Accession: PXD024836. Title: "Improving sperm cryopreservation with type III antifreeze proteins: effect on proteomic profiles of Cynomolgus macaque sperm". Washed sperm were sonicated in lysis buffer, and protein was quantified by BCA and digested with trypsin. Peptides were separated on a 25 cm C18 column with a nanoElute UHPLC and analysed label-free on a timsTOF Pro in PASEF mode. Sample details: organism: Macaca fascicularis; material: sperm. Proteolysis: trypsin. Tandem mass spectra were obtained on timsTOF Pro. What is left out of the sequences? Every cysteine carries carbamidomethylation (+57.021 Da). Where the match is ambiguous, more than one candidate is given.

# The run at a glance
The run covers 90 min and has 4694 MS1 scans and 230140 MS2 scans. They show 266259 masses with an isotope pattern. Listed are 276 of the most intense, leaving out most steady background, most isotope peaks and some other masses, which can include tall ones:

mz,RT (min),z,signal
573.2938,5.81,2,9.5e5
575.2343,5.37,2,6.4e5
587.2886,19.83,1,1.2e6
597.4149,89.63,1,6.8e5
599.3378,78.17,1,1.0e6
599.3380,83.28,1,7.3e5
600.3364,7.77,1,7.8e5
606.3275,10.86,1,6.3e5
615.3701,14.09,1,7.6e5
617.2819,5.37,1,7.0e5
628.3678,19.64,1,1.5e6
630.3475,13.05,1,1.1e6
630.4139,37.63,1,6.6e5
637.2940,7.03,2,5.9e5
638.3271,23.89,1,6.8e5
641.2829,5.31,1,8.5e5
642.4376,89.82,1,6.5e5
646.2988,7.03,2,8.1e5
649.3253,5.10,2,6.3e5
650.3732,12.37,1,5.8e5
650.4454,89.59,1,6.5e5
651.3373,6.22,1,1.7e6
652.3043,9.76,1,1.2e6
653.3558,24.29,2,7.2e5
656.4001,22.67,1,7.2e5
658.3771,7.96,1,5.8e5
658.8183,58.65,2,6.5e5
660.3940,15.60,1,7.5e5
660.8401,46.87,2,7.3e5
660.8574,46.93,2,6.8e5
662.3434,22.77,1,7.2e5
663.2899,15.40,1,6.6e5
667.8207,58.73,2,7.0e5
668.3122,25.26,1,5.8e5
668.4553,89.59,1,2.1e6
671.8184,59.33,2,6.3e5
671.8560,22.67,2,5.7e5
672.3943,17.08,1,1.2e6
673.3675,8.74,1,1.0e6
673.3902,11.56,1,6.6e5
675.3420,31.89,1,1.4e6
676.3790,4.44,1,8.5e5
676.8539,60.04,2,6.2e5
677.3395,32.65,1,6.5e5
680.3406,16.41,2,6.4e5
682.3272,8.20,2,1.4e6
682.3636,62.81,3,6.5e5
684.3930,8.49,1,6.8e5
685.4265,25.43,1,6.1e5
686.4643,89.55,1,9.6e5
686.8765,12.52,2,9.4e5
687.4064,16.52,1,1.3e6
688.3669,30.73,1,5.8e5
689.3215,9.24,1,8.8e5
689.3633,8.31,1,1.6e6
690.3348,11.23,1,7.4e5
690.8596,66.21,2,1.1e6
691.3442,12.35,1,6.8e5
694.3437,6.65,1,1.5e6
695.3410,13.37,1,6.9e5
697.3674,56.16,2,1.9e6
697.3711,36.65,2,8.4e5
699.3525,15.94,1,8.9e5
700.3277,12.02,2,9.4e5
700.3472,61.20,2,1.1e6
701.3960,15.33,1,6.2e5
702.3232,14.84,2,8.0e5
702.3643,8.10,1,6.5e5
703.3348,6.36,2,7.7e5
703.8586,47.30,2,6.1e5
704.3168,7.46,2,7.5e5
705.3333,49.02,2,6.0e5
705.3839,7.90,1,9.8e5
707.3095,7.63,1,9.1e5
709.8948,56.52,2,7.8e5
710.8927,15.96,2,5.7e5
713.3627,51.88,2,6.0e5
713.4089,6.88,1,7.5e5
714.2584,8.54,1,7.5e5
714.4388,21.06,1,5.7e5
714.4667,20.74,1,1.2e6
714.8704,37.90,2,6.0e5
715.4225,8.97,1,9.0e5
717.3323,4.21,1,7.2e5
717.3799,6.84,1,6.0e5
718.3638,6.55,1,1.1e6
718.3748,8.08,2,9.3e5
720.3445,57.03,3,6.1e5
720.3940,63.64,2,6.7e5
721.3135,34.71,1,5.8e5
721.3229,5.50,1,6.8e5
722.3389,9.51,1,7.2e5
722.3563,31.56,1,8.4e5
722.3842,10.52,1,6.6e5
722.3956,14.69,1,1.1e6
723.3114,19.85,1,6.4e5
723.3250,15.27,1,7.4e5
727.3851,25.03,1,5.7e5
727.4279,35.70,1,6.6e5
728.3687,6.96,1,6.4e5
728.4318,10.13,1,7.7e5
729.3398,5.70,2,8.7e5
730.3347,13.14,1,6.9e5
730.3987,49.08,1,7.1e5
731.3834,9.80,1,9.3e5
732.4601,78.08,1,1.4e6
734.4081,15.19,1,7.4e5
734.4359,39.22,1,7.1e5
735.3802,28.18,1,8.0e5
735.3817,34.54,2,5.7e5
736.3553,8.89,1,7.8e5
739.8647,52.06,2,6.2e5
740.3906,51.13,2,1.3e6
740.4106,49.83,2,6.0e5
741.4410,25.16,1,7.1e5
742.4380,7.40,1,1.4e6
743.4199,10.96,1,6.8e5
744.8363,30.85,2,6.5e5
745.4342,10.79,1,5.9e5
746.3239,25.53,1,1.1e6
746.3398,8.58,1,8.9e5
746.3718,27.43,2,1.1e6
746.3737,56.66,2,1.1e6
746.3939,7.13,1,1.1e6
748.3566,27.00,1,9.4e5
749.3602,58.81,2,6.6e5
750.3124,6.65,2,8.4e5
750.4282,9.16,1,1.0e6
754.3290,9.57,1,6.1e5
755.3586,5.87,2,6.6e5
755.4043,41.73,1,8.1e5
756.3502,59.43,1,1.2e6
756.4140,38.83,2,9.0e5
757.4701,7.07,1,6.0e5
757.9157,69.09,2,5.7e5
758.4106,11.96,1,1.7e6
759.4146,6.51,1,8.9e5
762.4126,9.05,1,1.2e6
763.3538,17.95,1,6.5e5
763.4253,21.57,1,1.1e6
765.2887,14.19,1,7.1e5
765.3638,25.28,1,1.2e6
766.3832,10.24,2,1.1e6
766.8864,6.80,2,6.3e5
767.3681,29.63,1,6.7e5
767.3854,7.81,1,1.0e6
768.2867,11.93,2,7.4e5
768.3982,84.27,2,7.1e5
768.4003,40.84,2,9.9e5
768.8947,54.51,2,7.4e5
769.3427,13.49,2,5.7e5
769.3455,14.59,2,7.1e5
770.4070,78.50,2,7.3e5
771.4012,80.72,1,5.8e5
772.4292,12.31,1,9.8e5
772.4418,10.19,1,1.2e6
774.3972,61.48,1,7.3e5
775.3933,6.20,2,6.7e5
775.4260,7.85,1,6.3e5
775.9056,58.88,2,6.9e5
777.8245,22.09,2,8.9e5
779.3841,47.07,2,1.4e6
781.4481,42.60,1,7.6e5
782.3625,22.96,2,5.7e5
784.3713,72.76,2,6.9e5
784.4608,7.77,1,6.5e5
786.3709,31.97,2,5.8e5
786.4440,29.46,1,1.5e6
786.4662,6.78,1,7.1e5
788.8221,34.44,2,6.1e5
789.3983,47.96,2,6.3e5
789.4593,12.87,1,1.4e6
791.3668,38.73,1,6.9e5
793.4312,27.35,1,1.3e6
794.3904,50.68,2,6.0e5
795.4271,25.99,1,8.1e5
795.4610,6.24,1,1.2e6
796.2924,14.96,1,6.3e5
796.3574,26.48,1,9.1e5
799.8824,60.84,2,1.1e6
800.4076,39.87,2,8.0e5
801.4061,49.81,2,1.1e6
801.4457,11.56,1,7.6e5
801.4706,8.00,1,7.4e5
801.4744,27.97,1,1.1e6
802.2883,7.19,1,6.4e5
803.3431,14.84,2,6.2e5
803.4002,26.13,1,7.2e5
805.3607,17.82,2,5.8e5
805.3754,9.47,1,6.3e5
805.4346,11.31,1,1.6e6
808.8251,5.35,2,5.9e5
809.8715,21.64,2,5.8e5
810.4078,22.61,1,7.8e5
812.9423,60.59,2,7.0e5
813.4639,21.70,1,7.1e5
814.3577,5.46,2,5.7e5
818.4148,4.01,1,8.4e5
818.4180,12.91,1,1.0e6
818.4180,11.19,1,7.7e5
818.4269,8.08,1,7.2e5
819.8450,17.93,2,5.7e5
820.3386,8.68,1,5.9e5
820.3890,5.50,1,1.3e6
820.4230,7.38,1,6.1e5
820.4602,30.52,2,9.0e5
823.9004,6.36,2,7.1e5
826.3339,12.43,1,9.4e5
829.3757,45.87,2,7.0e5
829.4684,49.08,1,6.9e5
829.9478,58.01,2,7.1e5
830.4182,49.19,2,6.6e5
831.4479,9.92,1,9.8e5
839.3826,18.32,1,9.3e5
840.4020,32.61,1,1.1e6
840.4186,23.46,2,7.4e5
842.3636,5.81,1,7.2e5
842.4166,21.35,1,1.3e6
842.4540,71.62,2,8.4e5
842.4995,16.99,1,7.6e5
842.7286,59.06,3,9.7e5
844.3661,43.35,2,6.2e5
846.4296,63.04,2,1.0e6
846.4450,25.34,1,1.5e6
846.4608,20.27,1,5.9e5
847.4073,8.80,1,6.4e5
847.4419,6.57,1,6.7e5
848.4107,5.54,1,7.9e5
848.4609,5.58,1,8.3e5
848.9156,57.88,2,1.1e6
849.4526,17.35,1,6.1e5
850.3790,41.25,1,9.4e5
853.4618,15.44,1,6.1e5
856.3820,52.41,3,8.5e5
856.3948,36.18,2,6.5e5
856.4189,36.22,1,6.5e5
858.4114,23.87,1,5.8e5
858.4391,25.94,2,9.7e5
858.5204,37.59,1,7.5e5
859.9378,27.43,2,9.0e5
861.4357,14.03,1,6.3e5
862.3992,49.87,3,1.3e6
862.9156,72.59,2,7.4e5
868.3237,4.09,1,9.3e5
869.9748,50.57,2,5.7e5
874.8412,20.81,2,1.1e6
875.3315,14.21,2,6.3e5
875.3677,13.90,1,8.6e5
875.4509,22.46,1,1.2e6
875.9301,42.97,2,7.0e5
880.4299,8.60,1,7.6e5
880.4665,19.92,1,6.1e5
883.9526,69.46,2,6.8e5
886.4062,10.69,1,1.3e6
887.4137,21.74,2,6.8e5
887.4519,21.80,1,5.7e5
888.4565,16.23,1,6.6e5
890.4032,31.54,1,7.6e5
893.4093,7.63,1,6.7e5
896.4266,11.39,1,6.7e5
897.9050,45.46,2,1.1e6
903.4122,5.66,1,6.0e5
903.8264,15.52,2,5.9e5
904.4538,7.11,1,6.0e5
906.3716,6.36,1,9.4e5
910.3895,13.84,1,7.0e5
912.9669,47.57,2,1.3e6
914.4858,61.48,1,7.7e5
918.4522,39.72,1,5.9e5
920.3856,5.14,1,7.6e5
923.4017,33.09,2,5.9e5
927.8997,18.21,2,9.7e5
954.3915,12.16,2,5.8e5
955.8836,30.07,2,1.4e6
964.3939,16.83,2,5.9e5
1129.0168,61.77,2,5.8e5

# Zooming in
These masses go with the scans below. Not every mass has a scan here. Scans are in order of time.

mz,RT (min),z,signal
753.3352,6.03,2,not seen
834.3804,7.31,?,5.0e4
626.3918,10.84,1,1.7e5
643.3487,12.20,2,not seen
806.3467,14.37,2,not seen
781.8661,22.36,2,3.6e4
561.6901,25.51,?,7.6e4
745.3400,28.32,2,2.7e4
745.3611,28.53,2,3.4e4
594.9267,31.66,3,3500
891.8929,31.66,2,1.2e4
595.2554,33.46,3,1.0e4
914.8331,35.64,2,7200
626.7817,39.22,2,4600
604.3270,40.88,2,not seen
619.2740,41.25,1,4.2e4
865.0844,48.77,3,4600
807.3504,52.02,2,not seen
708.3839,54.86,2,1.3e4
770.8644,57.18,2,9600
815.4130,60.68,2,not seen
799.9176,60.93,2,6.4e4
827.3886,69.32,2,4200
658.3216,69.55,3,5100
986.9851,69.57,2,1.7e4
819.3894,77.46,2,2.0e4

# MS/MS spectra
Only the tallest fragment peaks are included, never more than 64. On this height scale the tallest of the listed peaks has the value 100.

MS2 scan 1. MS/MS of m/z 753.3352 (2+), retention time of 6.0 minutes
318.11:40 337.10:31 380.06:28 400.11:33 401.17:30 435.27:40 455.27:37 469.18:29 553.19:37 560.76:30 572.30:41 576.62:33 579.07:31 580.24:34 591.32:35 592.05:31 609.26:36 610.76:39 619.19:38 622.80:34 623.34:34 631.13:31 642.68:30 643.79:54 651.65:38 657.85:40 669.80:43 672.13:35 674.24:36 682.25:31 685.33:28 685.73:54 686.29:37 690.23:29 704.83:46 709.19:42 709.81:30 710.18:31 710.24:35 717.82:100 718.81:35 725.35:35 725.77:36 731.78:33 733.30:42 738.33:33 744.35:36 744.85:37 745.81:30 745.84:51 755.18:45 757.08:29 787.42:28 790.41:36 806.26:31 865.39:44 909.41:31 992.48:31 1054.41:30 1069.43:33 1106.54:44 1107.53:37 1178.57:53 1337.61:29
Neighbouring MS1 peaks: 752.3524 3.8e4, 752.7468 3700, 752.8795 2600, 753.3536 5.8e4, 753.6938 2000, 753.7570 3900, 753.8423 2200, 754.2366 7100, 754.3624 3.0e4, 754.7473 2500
Fragment ions: {"y(13)++": 717.82, "y(10)": 1106.54, "prec-NH3++": 744.85, "prec-H2O++": 744.35, "y(9)": 992.48, "b(10)-H2O": 1054.41, "y(12)": 1337.61}
Possible identities:
* APCANKDEADLSSK [50%]

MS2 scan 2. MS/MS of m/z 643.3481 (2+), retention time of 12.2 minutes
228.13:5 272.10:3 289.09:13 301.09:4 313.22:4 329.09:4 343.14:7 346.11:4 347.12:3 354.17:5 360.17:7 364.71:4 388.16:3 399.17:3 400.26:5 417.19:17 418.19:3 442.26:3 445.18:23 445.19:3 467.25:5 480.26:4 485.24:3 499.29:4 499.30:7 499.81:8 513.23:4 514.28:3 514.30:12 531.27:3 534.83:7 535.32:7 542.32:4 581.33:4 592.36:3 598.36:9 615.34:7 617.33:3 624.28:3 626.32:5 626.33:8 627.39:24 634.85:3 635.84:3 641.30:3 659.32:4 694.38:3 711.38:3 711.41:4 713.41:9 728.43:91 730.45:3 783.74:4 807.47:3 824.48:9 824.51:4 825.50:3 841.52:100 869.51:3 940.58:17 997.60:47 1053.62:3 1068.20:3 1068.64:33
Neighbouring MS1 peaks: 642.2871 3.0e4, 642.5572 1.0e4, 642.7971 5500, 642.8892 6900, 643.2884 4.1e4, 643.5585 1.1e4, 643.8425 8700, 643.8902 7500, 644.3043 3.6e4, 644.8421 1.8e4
Fragment ions: {"y(7)": 841.52, "y(6)": 728.43, "y(9)": 997.60, "y(10)": 1068.64, "y(5)": 627.39, "b(5)": 445.18, "y(8)": 940.58, "a(5)": 417.19, "b(3)": 289.09, "y(4)": 514.30, "y(7)-NH3": 824.48, "y(9)++ 13C": 499.81, "y(10)++ 13C": 535.32, "y(9)++": 499.30, "y(10)++": 534.83, "y(3)": 400.26, "b(4)": 346.11, "y(6)-NH3": 711.41, "b(7)": 659.32, "b(7)-H2O": 641.30, "internal CAGV": 388.16, "internal ITLN": 442.26}
Possible identities:
* GCAGVITLNRPK [99%]

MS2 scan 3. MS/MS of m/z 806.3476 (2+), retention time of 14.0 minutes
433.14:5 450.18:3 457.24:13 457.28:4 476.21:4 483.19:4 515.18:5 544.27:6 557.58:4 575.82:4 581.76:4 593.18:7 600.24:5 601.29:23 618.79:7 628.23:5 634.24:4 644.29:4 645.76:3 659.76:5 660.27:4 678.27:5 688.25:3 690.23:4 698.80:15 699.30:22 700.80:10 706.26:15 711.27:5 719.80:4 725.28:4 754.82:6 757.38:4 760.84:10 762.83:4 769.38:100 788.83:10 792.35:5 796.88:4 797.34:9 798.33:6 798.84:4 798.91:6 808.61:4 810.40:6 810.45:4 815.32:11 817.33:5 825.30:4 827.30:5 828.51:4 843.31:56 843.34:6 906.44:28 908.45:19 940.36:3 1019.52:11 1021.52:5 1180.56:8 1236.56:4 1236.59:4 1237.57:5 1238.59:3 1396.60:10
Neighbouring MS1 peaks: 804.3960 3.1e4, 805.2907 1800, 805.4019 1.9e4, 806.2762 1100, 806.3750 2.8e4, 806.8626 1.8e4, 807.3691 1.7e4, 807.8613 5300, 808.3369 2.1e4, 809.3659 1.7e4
Fragment ions: {"y(7)": 769.38, "b(7)": 843.31, "y(8)": 906.44, "y(5)": 601.29, "y(12)++ 13C": 699.30, "y(12)++": 698.80, "b(6)": 706.26, "y(3)": 457.24, "a(7)": 815.32, "y(9)": 1019.52, "y(12)": 1396.60, "prec-H2O++": 797.34, "b(5)": 593.18, "y(11)++": 618.79, "y(4)": 544.27, "b(4)": 433.14, "b(12)++": 659.76, "internal PAGSY": 476.21, "y(10)-NH3++": 581.76, "y(11)": 1236.59, "b(7)-H2O": 825.30, "y(13)++": 762.83, "b(8)": 940.36, "b(6)-H2O": 688.25}
Possible identities:
* SQCGCLHPAGSYFK [99%]

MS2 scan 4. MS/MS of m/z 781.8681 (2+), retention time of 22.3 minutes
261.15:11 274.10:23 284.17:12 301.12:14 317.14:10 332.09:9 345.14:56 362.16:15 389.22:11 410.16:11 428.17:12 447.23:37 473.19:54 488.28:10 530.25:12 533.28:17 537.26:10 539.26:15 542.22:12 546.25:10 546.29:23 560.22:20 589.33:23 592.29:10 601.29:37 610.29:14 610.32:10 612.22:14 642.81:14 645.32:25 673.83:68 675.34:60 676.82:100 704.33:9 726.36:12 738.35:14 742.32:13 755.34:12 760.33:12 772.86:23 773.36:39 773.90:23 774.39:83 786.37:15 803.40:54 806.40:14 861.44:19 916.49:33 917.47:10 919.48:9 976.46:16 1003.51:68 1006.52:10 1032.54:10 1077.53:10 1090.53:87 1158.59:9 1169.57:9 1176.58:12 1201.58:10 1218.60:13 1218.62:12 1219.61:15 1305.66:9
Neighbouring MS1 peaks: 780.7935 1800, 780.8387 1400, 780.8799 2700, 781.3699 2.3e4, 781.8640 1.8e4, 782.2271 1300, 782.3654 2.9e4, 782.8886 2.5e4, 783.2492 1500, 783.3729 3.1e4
Fragment ions: {"y(9)": 1090.53, "y(8)": 1003.51, "y(12)++": 673.83, "y(5)": 675.34, "b(4)": 345.14, "b(5)": 473.19, "y(6)": 803.40, "prec-NH3++": 773.36, "y(3)": 447.23, "y(10)-NH3++": 601.29, "y(7)": 916.49, "y(11)++": 645.32, "prec-H2O++": 772.86, "y(4)": 546.29, "b(3)": 274.10, "b(6)": 560.22, "y(6)-NH3": 786.37, "y(10) 13C": 1219.61, "y(13)++": 738.35, "b(8)-H2O": 742.32, "y(10)": 1218.60, "b(6)-H2O": 542.22, "y(2)": 284.17, "b(8)": 760.33, "a(4)": 317.14, "y(10)-NH3": 1201.58, "y(9)-NH3++": 537.26}
Possible identities:
* SEGAQSSLQEVYHK [99%]

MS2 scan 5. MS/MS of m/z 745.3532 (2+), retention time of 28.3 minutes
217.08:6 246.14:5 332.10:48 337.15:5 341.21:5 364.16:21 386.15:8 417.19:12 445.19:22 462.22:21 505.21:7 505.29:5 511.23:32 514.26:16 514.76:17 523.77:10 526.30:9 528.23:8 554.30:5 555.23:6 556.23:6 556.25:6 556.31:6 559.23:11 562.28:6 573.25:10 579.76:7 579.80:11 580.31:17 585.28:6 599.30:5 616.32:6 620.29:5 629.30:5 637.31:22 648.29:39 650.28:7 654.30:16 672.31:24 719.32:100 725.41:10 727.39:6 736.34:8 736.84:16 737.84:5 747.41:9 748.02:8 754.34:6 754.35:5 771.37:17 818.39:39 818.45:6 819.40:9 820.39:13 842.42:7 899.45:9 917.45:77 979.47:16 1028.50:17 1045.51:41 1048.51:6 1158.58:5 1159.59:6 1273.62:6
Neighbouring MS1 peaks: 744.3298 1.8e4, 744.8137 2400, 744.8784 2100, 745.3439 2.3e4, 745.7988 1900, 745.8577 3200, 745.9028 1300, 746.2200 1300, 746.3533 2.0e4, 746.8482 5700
Fragment ions: {"y(6)": 719.32, "y(8)": 917.45, "b(3)": 332.10, "y(9)": 1045.51, "y(7)": 818.39, "y(5)": 648.29, "y(4)": 511.23, "b(6)": 672.31, "b(4)": 445.19, "y(11)++": 637.31, "y(3)": 364.16, "b(7)": 771.37, "y(9)-NH3": 1028.50, "b(6)-H2O": 654.30, "prec-NH3++": 736.84, "b(9)": 979.47, "a(4)": 417.19, "y(10)++": 579.80, "b(5)": 573.25, "prec-H2O++": 736.34, "b(8)": 842.42, "y(11)": 1273.62, "b(2)": 217.08, "b(5)-H2O": 555.23, "b(7)-NH3": 754.35}
Possible identities:
* SEDLQVVAHFCGK [99%]

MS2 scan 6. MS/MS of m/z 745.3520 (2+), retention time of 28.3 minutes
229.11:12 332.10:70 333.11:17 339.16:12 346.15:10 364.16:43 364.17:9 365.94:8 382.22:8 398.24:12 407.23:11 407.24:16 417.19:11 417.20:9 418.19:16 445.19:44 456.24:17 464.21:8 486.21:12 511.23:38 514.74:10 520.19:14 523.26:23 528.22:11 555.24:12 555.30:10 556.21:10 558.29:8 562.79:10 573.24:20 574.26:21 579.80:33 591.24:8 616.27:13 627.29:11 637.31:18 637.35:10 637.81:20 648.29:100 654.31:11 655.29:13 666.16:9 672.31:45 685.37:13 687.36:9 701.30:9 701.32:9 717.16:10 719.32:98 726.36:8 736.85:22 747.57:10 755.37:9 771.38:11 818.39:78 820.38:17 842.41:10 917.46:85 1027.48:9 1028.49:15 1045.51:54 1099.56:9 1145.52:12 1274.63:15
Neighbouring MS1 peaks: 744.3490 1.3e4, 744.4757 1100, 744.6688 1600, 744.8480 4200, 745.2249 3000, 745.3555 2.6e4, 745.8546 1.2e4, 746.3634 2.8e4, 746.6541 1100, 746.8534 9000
Same precursor as scan 5 and at about the same time. Shared peaks include that scan's y(4), y(5), y(6), y(7), y(8), y(9), y(10)++ and y(11)++.
Fragment ions: {"y(5)": 648.29, "y(6)": 719.32, "y(8)": 917.46, "y(7)": 818.39, "b(3)": 332.10, "y(9)": 1045.51, "b(6)": 672.31, "b(4)": 445.19, "y(4)": 511.23, "y(10)++": 579.80, "y(9)++": 523.26, "prec-NH3++": 736.85, "b(5)": 573.24, "y(11)++ 13C": 637.81, "y(11)++": 637.31, "internal DLQV": 456.24, "y(9)-NH3": 1028.49, "b(6)-NH3": 655.29, "internal DL": 229.11, "internal EDLQ": 486.21, "b(5)-H2O": 555.24, "b(6)-H2O": 654.31, "b(7)": 771.38, "b(8)": 842.41, "y(9)-NH3++": 514.74, "y(3)-H2O": 346.15, "b(5)-NH3": 556.21, "y(3)": 364.17}
Possible identities:
* SEDLQVVAHFCGK [99%]

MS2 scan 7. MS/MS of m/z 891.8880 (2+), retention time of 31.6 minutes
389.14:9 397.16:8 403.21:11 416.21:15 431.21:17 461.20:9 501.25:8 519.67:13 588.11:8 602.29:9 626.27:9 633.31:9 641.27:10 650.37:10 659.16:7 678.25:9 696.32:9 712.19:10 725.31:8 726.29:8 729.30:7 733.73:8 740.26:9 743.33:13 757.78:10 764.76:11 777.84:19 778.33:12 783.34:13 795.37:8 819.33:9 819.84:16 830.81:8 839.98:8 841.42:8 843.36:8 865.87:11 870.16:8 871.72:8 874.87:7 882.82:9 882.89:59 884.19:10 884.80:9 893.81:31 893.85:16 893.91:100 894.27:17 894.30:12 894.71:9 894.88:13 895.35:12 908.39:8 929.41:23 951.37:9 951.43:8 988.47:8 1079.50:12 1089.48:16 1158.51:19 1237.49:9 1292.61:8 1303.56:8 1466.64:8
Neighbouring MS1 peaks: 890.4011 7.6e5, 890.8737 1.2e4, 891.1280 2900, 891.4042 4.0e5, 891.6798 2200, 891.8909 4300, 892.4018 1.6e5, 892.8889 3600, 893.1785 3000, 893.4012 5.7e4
Fragment ions: {"prec-H2O++": 882.89, "y(7)": 929.41, "y(13)++": 777.84, "y(10)": 1158.51, "b(7)": 783.34, "y(6)": 743.33, "y(6)-H2O": 725.31, "y(6)-NH3": 726.29}
Possible identities:
* EVVCHASAWDFYNGK [90%]

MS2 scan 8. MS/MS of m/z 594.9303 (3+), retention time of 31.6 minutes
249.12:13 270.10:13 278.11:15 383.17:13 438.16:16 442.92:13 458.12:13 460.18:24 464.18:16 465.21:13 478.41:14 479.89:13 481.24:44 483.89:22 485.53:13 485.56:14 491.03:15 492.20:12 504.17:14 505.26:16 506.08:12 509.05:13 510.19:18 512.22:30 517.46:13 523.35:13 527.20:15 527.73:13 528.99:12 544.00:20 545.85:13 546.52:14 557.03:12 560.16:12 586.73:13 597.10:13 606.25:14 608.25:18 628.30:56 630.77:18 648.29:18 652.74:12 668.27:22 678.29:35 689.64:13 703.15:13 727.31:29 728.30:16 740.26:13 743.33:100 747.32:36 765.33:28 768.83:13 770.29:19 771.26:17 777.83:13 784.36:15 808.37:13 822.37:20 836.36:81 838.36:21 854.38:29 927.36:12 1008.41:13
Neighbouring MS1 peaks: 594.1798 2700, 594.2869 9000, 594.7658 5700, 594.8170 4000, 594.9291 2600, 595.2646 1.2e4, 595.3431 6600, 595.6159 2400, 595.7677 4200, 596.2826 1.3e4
Fragment ions: {"y(6)": 743.33, "b(8)-H2O": 836.36, "y(5)": 628.30, "y(4)": 481.24, "b(6)-H2O": 678.29, "b(8)": 854.38, "b(7)-H2O": 765.33, "internal SAWD": 460.18, "y(11)++": 648.29, "y(12)++": 728.30, "y(13)++": 777.83, "y(13)-H2O++": 768.83, "b(7)-H2O++": 383.17, "y(7)++": 465.21}
Possible identities:
* EVVCHASAWDFYNGK [90%]

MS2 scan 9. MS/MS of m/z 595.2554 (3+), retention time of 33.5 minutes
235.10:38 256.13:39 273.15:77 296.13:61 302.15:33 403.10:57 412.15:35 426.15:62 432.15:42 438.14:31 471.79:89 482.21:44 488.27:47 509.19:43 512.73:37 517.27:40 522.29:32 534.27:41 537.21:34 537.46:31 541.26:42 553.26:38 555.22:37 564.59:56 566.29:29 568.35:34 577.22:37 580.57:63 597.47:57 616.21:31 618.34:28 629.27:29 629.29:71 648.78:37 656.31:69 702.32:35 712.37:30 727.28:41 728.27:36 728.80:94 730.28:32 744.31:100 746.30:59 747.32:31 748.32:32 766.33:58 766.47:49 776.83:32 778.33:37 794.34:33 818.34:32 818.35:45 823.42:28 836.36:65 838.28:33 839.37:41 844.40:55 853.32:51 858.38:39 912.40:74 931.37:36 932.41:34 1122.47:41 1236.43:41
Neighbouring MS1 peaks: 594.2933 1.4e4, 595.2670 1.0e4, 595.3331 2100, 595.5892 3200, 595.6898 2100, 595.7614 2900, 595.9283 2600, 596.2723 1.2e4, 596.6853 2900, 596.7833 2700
Compared with scan 8, this peptide measures about 0.98 Da heavier. Shifted by that mass, divided by the ion's charge: scan 8's y(4) to 482.21, y(6) to 744.31, y(11)++ to 648.78, y(12)++ to 728.80, y(13)++ to 778.33.
Fragment ions: {"y(6)": 744.31, "y(12)++": 728.80, "y(7)-H2O": 912.40, "y(5)": 629.29, "b(8)-H2O": 836.36, "y(4)": 482.21, "y(6)-NH3": 727.28, "y(11)++": 648.78, "y(13)++": 778.33}
Possible identities:
* EVVCHASAWDFYN[+0.9840]GK [75%]

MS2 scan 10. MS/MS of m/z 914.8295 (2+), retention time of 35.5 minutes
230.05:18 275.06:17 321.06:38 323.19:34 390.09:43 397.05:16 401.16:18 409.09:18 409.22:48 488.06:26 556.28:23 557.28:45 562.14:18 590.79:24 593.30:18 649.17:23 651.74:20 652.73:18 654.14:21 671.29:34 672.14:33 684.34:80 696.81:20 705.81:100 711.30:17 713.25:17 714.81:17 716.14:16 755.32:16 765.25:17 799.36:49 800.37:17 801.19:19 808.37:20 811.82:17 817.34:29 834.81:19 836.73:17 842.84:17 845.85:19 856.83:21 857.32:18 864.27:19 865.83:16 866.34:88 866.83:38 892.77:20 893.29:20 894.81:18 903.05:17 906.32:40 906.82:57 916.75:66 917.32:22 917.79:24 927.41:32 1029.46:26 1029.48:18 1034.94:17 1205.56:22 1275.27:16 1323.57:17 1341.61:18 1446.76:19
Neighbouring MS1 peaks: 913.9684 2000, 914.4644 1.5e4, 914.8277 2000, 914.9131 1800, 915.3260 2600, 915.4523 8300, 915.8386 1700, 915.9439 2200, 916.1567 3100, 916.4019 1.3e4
Fragment ions: {"y(13)-H3PO4++": 705.81, "y(6)": 684.34, "prec-NH3++ 13C": 906.82, "y(7)": 799.36, "y(3)": 409.22, "b(3)-H3PO4": 390.09, "prec-NH3++": 906.32, "b(2)": 321.06, "y(12)++": 671.29, "b(5)": 672.14, "y(8)": 927.41, "b(3)": 488.06, "y(4)": 556.28, "b(5)-H2O": 654.14, "b(6)": 801.19, "y(14)++": 834.81, "y(12)": 1341.61, "y(12)-H2O": 1323.57, "prec-H3PO4++": 865.83}
Possible identities:
* CCS[+79.9663]PSETQDGAFSFR [98%]

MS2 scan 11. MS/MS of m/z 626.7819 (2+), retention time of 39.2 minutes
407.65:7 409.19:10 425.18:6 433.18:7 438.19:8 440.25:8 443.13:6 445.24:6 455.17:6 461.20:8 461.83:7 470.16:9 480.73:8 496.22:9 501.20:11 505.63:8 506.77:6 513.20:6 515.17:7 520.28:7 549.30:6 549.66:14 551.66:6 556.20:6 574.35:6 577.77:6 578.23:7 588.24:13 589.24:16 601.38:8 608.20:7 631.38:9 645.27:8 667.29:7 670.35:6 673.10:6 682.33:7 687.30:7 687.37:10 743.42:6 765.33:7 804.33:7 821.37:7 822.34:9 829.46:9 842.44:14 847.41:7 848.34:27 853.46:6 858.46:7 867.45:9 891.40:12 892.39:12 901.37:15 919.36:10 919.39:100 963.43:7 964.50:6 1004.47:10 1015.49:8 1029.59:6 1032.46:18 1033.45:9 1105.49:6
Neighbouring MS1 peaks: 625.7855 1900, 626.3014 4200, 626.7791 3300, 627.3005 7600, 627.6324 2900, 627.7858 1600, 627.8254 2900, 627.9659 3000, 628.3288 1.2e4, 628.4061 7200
Fragment ions: {"b(8)": 919.39, "b(7)": 848.34, "b(9)": 1032.46, "b(8)-H2O": 901.37, "b(5)": 588.24, "a(8)": 891.40, "b(6)-H2O": 667.29}
Possible identities:
* TFHDSPYALAM [45%]

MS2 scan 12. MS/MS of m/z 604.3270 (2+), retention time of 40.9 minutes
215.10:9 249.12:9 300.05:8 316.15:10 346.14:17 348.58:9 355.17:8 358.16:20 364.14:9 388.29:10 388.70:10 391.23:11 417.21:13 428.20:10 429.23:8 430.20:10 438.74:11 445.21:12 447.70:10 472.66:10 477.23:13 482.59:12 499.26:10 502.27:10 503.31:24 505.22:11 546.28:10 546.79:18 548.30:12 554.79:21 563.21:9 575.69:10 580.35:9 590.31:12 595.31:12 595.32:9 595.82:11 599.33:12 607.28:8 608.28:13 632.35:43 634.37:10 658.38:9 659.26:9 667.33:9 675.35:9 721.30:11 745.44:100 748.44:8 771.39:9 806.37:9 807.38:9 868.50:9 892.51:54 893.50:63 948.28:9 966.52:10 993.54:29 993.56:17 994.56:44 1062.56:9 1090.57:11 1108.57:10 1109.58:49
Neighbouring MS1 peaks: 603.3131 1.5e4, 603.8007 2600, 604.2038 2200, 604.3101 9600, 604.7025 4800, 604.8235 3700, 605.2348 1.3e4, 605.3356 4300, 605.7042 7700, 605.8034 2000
Fragment ions: {"y(6)": 745.44, "y(7)": 892.51, "y(5)": 632.35, "y(4)": 503.31, "y(9)++": 554.79, "y(8)": 993.56, "internal DTFL": 477.23, "b(4)-H2O": 445.21, "y(9)-H2O": 1090.57, "prec-NH3++": 595.82, "b(3)": 316.15, "y(9)": 1108.57, "y(9)-NH3++": 546.28, "y(3)": 388.29, "prec-H2O++": 595.32, "b(2)": 215.10}
Possible identities:
* VDTFLEDIKK [99%]

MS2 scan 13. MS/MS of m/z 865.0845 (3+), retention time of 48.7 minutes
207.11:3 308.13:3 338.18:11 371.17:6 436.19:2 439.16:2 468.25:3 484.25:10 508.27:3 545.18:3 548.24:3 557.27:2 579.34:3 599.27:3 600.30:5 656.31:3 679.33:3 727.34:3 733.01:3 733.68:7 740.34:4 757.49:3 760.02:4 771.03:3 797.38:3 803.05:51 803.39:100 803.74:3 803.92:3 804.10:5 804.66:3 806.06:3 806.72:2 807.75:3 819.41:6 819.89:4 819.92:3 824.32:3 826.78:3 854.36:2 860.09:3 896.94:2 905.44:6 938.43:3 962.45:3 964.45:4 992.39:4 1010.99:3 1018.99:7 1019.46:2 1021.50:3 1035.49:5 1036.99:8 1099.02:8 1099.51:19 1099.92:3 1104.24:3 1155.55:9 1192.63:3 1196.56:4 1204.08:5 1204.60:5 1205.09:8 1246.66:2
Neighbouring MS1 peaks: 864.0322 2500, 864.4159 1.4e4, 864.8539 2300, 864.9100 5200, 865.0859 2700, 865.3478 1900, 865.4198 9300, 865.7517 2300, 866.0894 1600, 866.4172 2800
Fragment ions: {"y(2)": 338.18, "y(20)++": 1155.55, "y(19)++": 1099.02, "y(14)++": 819.41, "b(10)-H2O": 1035.49, "y(21)++": 1204.08, "y(6)": 740.34, "b(9)-H2O": 938.43, "b(5)": 557.27}
Possible identities:
* SVPLCIDGNPVLLSHHNVMGDYR [90%]

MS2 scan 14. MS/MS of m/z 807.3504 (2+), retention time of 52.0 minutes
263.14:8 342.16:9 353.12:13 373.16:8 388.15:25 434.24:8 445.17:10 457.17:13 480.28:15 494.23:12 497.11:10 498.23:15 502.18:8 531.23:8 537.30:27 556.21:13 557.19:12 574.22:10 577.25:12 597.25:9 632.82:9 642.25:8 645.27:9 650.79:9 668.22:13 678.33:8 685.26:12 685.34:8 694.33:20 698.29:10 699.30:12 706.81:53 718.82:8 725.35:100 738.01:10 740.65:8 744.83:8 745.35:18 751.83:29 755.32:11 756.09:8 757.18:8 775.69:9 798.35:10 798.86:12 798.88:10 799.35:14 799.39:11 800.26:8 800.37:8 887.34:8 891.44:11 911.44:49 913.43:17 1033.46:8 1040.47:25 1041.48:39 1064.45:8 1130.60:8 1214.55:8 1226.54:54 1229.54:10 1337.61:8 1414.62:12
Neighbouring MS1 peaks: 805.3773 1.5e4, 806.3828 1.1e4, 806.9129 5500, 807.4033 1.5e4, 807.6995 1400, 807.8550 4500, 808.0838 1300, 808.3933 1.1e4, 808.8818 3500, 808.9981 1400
Fragment ions: {"y(7)": 725.35, "y(11)": 1226.54, "y(12)++": 706.81, "y(8)": 911.44, "y(5)": 537.30, "y(9)": 1040.47, "b(3)": 388.15, "y(4)": 480.28, "b(5)-H2O": 556.21, "b(5)-NH3": 557.19, "y(12)-NH3++": 698.29, "b(4)": 445.17, "prec-H2O++": 798.35, "b(5)": 574.22}
Possible identities:
* NSWGEEWGMGGYIK [99%]

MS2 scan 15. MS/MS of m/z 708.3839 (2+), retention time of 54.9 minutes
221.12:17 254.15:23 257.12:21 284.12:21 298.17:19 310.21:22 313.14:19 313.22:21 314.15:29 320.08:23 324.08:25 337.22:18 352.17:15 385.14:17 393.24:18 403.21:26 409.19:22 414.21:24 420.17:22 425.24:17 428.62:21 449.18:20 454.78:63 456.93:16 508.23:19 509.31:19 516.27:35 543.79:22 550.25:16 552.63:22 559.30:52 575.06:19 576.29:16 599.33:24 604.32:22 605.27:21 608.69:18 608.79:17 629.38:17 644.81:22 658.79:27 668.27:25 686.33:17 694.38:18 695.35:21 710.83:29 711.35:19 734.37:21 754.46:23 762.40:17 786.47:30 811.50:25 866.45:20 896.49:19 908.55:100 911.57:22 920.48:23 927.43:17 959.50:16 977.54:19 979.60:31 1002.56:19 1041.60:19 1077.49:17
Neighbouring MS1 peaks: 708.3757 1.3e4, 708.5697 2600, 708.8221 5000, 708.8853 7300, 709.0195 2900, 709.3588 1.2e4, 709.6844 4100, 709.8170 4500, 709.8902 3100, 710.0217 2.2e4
Fragment ions: {"y(9)": 908.55, "y(9)++": 454.78, "y(10)": 979.60, "y(8)": 811.50, "b(6)": 605.27}
Possible identities:
* SMAFAPGPLLQGVK [60%]

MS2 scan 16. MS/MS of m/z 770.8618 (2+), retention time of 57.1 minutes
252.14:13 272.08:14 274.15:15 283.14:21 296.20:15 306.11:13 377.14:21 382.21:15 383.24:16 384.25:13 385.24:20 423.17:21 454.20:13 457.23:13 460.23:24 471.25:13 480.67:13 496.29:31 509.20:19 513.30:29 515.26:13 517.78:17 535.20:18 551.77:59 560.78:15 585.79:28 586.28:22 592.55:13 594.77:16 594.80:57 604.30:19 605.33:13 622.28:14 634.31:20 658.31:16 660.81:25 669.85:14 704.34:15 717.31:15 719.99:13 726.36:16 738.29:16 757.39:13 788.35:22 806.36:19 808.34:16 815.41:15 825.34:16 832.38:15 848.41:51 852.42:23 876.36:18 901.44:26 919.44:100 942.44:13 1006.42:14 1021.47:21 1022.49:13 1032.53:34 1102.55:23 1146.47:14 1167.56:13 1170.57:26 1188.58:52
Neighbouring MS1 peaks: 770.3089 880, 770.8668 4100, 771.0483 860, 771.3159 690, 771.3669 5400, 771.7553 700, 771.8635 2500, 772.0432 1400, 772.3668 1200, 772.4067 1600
Fragment ions: {"b(9)": 919.44, "b(12)-H2O": 1188.58, "b(8)": 848.41, "b(10)": 1032.53, "b(5)": 513.30, "b(9)-H2O": 901.44, "b(11)-NH3": 1102.55, "b(4)": 385.24, "y(5)": 509.20, "y(8)": 808.34, "b(3)-H2O": 296.20, "y(6)": 622.28, "internal SSM": 306.11}
Possible identities:
* VTIAQGYDALSSMAN [85%]

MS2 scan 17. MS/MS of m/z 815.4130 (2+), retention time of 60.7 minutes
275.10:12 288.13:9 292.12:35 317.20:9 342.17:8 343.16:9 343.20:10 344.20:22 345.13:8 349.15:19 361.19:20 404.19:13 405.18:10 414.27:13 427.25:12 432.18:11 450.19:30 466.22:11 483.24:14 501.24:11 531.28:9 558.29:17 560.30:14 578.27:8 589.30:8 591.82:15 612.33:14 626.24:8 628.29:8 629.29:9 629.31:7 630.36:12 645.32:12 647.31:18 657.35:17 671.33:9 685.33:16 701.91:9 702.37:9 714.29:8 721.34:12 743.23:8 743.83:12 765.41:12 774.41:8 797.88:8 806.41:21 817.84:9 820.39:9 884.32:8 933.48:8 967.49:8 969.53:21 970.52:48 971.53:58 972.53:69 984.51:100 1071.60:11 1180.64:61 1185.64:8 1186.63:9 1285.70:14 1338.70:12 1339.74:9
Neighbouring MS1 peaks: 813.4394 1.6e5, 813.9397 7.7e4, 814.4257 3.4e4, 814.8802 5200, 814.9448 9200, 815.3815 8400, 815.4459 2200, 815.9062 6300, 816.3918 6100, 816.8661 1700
Fragment ions: {"y(8)": 984.51, "y(10)": 1180.64, "b(2)": 292.12, "b(4)": 450.19, "prec-H2O++": 806.41, "y(2)": 361.19, "b(3)": 349.15, "y(12)": 1338.70, "b(2)-NH3": 275.10, "b(4)-H2O": 432.18, "b(6)-NH3": 629.29, "y(4)": 589.30, "y(8)-NH3": 967.49, "b(6)-H2O": 628.29}
Possible identities:
* YQGTPVPANILDWR [85%]

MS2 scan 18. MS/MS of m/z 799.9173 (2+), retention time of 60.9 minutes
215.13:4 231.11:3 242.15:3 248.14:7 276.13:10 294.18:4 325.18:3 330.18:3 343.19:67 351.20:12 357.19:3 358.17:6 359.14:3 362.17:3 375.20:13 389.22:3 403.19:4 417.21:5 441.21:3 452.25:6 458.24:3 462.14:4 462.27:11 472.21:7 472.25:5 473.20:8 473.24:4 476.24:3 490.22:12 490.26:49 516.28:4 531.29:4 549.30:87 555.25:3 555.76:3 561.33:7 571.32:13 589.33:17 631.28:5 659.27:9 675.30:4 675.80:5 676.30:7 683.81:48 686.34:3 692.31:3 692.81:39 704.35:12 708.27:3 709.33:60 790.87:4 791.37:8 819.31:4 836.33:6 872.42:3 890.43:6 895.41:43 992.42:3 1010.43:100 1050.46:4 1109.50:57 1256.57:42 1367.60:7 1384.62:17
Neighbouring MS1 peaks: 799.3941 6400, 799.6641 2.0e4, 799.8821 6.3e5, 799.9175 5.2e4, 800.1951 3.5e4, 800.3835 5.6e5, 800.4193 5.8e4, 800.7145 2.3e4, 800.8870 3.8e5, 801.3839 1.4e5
Fragment ions: none
Possible identities: unknown

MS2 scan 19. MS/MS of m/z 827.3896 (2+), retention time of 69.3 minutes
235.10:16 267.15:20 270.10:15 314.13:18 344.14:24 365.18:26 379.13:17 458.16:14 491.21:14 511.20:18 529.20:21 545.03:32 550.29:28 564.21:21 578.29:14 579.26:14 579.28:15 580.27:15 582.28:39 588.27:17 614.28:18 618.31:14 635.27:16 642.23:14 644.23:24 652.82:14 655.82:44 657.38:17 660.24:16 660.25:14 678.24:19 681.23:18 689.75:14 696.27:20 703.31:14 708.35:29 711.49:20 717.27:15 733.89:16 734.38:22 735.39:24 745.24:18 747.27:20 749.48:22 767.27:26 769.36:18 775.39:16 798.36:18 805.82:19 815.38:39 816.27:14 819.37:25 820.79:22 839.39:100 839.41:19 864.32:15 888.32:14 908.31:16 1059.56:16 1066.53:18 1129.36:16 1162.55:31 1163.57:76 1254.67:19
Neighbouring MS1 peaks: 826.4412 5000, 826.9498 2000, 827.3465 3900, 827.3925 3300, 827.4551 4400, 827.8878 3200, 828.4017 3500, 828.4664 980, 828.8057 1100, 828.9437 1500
Fragment ions: {"y(7)": 839.39, "y(10)": 1163.57, "y(11)++": 655.82, "b(7)": 815.38, "y(10)++": 582.28, "b(3)": 344.14, "b(7)-NH3": 798.36, "y(9)": 1066.53, "b(5)": 588.27, "y(5)": 579.28, "b(4)": 491.21}
Possible identities:
* DLDFPNLPYLM[+15.9949]DGK [60%]

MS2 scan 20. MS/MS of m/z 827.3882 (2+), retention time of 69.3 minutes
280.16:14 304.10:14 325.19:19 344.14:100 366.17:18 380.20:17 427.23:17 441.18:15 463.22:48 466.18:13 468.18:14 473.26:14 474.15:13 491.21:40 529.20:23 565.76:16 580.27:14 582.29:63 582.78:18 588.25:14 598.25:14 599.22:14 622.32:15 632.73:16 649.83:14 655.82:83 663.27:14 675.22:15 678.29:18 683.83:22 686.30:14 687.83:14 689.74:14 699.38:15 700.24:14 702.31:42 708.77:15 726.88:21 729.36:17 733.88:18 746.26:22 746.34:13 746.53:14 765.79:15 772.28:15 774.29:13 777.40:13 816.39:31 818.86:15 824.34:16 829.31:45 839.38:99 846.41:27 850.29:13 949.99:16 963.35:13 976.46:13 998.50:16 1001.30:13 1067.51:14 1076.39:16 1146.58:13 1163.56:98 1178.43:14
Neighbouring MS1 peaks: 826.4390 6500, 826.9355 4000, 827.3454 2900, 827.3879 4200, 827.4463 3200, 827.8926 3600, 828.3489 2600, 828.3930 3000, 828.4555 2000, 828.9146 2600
Fragment ions: {"b(3)": 344.14, "y(7)": 839.38, "y(10)": 1163.56, "y(11)++": 655.82, "y(10)++": 582.29, "a(4)": 463.22, "b(6)": 702.31, "b(4)": 491.21, "prec-NH3++": 818.86, "b(5)": 588.25, "y(4)": 466.18}
Possible identities:
* DLDFPNLPYLM[+15.9949]DGK [55%]

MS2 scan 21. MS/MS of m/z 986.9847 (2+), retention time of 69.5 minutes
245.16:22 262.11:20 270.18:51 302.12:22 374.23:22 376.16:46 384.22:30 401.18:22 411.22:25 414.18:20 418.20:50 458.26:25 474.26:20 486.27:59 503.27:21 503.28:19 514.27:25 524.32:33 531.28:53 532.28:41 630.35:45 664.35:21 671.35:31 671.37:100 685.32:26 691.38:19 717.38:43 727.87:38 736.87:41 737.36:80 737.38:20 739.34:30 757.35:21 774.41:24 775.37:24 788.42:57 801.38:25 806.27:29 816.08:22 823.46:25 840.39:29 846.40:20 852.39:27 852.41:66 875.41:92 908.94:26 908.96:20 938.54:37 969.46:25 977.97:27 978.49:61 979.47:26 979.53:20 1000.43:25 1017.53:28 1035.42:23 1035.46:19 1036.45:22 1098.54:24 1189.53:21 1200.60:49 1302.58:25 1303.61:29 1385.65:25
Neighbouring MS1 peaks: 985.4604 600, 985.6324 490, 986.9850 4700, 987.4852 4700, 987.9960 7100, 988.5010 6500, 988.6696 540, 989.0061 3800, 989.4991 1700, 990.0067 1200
Fragment ions: {"y(5)": 671.37, "b(9)": 875.41, "y(15)++": 852.41, "prec-NH3++": 978.49, "b(5)": 531.28, "b(3)": 270.18, "internal NFGG": 376.16, "y(8)": 938.54, "y(4)": 524.32, "b(4)": 384.22, "b(5)-NH3": 514.27, "y(7)-H2O": 823.46, "y(3)": 411.22, "b(8)-NH3": 757.35, "b(12)": 1189.53, "y(16)++": 908.96, "b(10)": 1035.46, "internal PGLFLY": 691.38}
Possible identities:
* GVLNFGGETCPGLFLYTK [99%]

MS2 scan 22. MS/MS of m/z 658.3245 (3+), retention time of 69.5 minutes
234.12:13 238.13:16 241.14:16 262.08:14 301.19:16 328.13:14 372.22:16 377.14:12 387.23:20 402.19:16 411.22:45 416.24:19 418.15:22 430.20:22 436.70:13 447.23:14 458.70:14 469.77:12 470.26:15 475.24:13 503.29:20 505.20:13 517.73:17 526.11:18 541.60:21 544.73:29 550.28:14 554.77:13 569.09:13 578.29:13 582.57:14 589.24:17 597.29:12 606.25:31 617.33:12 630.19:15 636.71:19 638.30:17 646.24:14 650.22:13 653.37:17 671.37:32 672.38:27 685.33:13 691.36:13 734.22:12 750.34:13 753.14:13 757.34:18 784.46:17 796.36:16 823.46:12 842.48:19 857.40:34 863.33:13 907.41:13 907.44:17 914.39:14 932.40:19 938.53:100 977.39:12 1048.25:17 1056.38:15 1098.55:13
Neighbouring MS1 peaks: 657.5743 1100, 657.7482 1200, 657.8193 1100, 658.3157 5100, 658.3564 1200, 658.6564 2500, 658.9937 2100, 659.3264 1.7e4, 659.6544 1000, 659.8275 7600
Same neutral mass as scan 21, in a different charge state and at about the same time. Recurring here: that scan's y(3), y(5) and y(8).
Fragment ions: {"y(8)": 938.53, "y(3)": 411.22, "b(9)-H2O": 857.40, "y(5)": 671.37, "b(8)-NH3": 757.34, "y(5)-H2O": 653.37, "y(6)": 784.46, "y(9)": 1098.55, "y(8)++": 469.77, "y(7)-H2O": 823.46}
Possible identities:
* GVLNFGGETCPGLFLYTK [90%]

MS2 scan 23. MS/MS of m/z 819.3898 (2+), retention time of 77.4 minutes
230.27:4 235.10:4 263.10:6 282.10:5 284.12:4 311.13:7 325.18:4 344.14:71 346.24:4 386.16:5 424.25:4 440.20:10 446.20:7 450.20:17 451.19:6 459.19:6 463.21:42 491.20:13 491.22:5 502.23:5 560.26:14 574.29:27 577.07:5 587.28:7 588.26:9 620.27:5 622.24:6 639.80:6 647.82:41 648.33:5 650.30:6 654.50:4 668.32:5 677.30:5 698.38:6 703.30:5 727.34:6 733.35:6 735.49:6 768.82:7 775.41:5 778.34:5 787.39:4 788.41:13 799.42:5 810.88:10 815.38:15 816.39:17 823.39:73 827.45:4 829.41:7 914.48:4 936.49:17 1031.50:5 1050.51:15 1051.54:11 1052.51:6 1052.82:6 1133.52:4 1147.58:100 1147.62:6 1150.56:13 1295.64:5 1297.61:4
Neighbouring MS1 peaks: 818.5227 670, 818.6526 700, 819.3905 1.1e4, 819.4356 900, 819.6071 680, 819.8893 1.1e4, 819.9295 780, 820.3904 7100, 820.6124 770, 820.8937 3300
Fragment ions: {"y(10)": 1147.58, "y(7)": 823.39, "b(3)": 344.14, "a(4)": 463.21, "y(11)++": 647.82, "y(10)++": 574.29, "y(4)": 450.20, "y(8)": 936.49, "b(7)": 815.38, "y(9)": 1050.51, "a(5)": 560.26, "prec-NH3++": 810.88, "b(5)": 588.26, "internal DF": 263.10, "internal PNLPYL": 698.38, "b(4)": 491.22, "internal PYLMD": 620.27, "a(7)": 787.39, "internal DF-CO": 235.10}
Possible identities:
* DLDFPNLPYLMDGK [90%]

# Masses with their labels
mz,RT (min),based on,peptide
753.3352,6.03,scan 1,APCANKDEADLSSK (uncertain)
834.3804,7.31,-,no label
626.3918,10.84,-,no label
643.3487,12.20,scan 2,GCAGVITLNRPK
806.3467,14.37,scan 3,SQCGCLHPAGSYFK
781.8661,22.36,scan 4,SEGAQSSLQEVYHK
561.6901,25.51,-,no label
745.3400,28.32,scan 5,SEDLQVVAHFCGK
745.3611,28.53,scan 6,SEDLQVVAHFCGK
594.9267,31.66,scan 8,EVVCHASAWDFYNGK
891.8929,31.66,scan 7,EVVCHASAWDFYNGK
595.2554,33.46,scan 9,EVVCHASAWDFYN[+0.9840]GK (uncertain)
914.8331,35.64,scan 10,CCS[+79.9663]PSETQDGAFSFR
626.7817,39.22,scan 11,TFHDSPYALAM (only a guess)
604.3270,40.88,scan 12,VDTFLEDIKK
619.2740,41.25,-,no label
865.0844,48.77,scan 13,SVPLCIDGNPVLLSHHNVMGDYR
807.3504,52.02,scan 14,NSWGEEWGMGGYIK
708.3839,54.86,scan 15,SMAFAPGPLLQGVK (uncertain)
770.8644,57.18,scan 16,VTIAQGYDALSSMAN
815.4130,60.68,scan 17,YQGTPVPANILDWR
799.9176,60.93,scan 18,no label
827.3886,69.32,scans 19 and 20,DLDFPNLPYLM[+15.9949]DGK (uncertain)
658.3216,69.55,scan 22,GVLNFGGETCPGLFLYTK
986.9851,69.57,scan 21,GVLNFGGETCPGLFLYTK
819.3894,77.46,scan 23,DLDFPNLPYLMDGK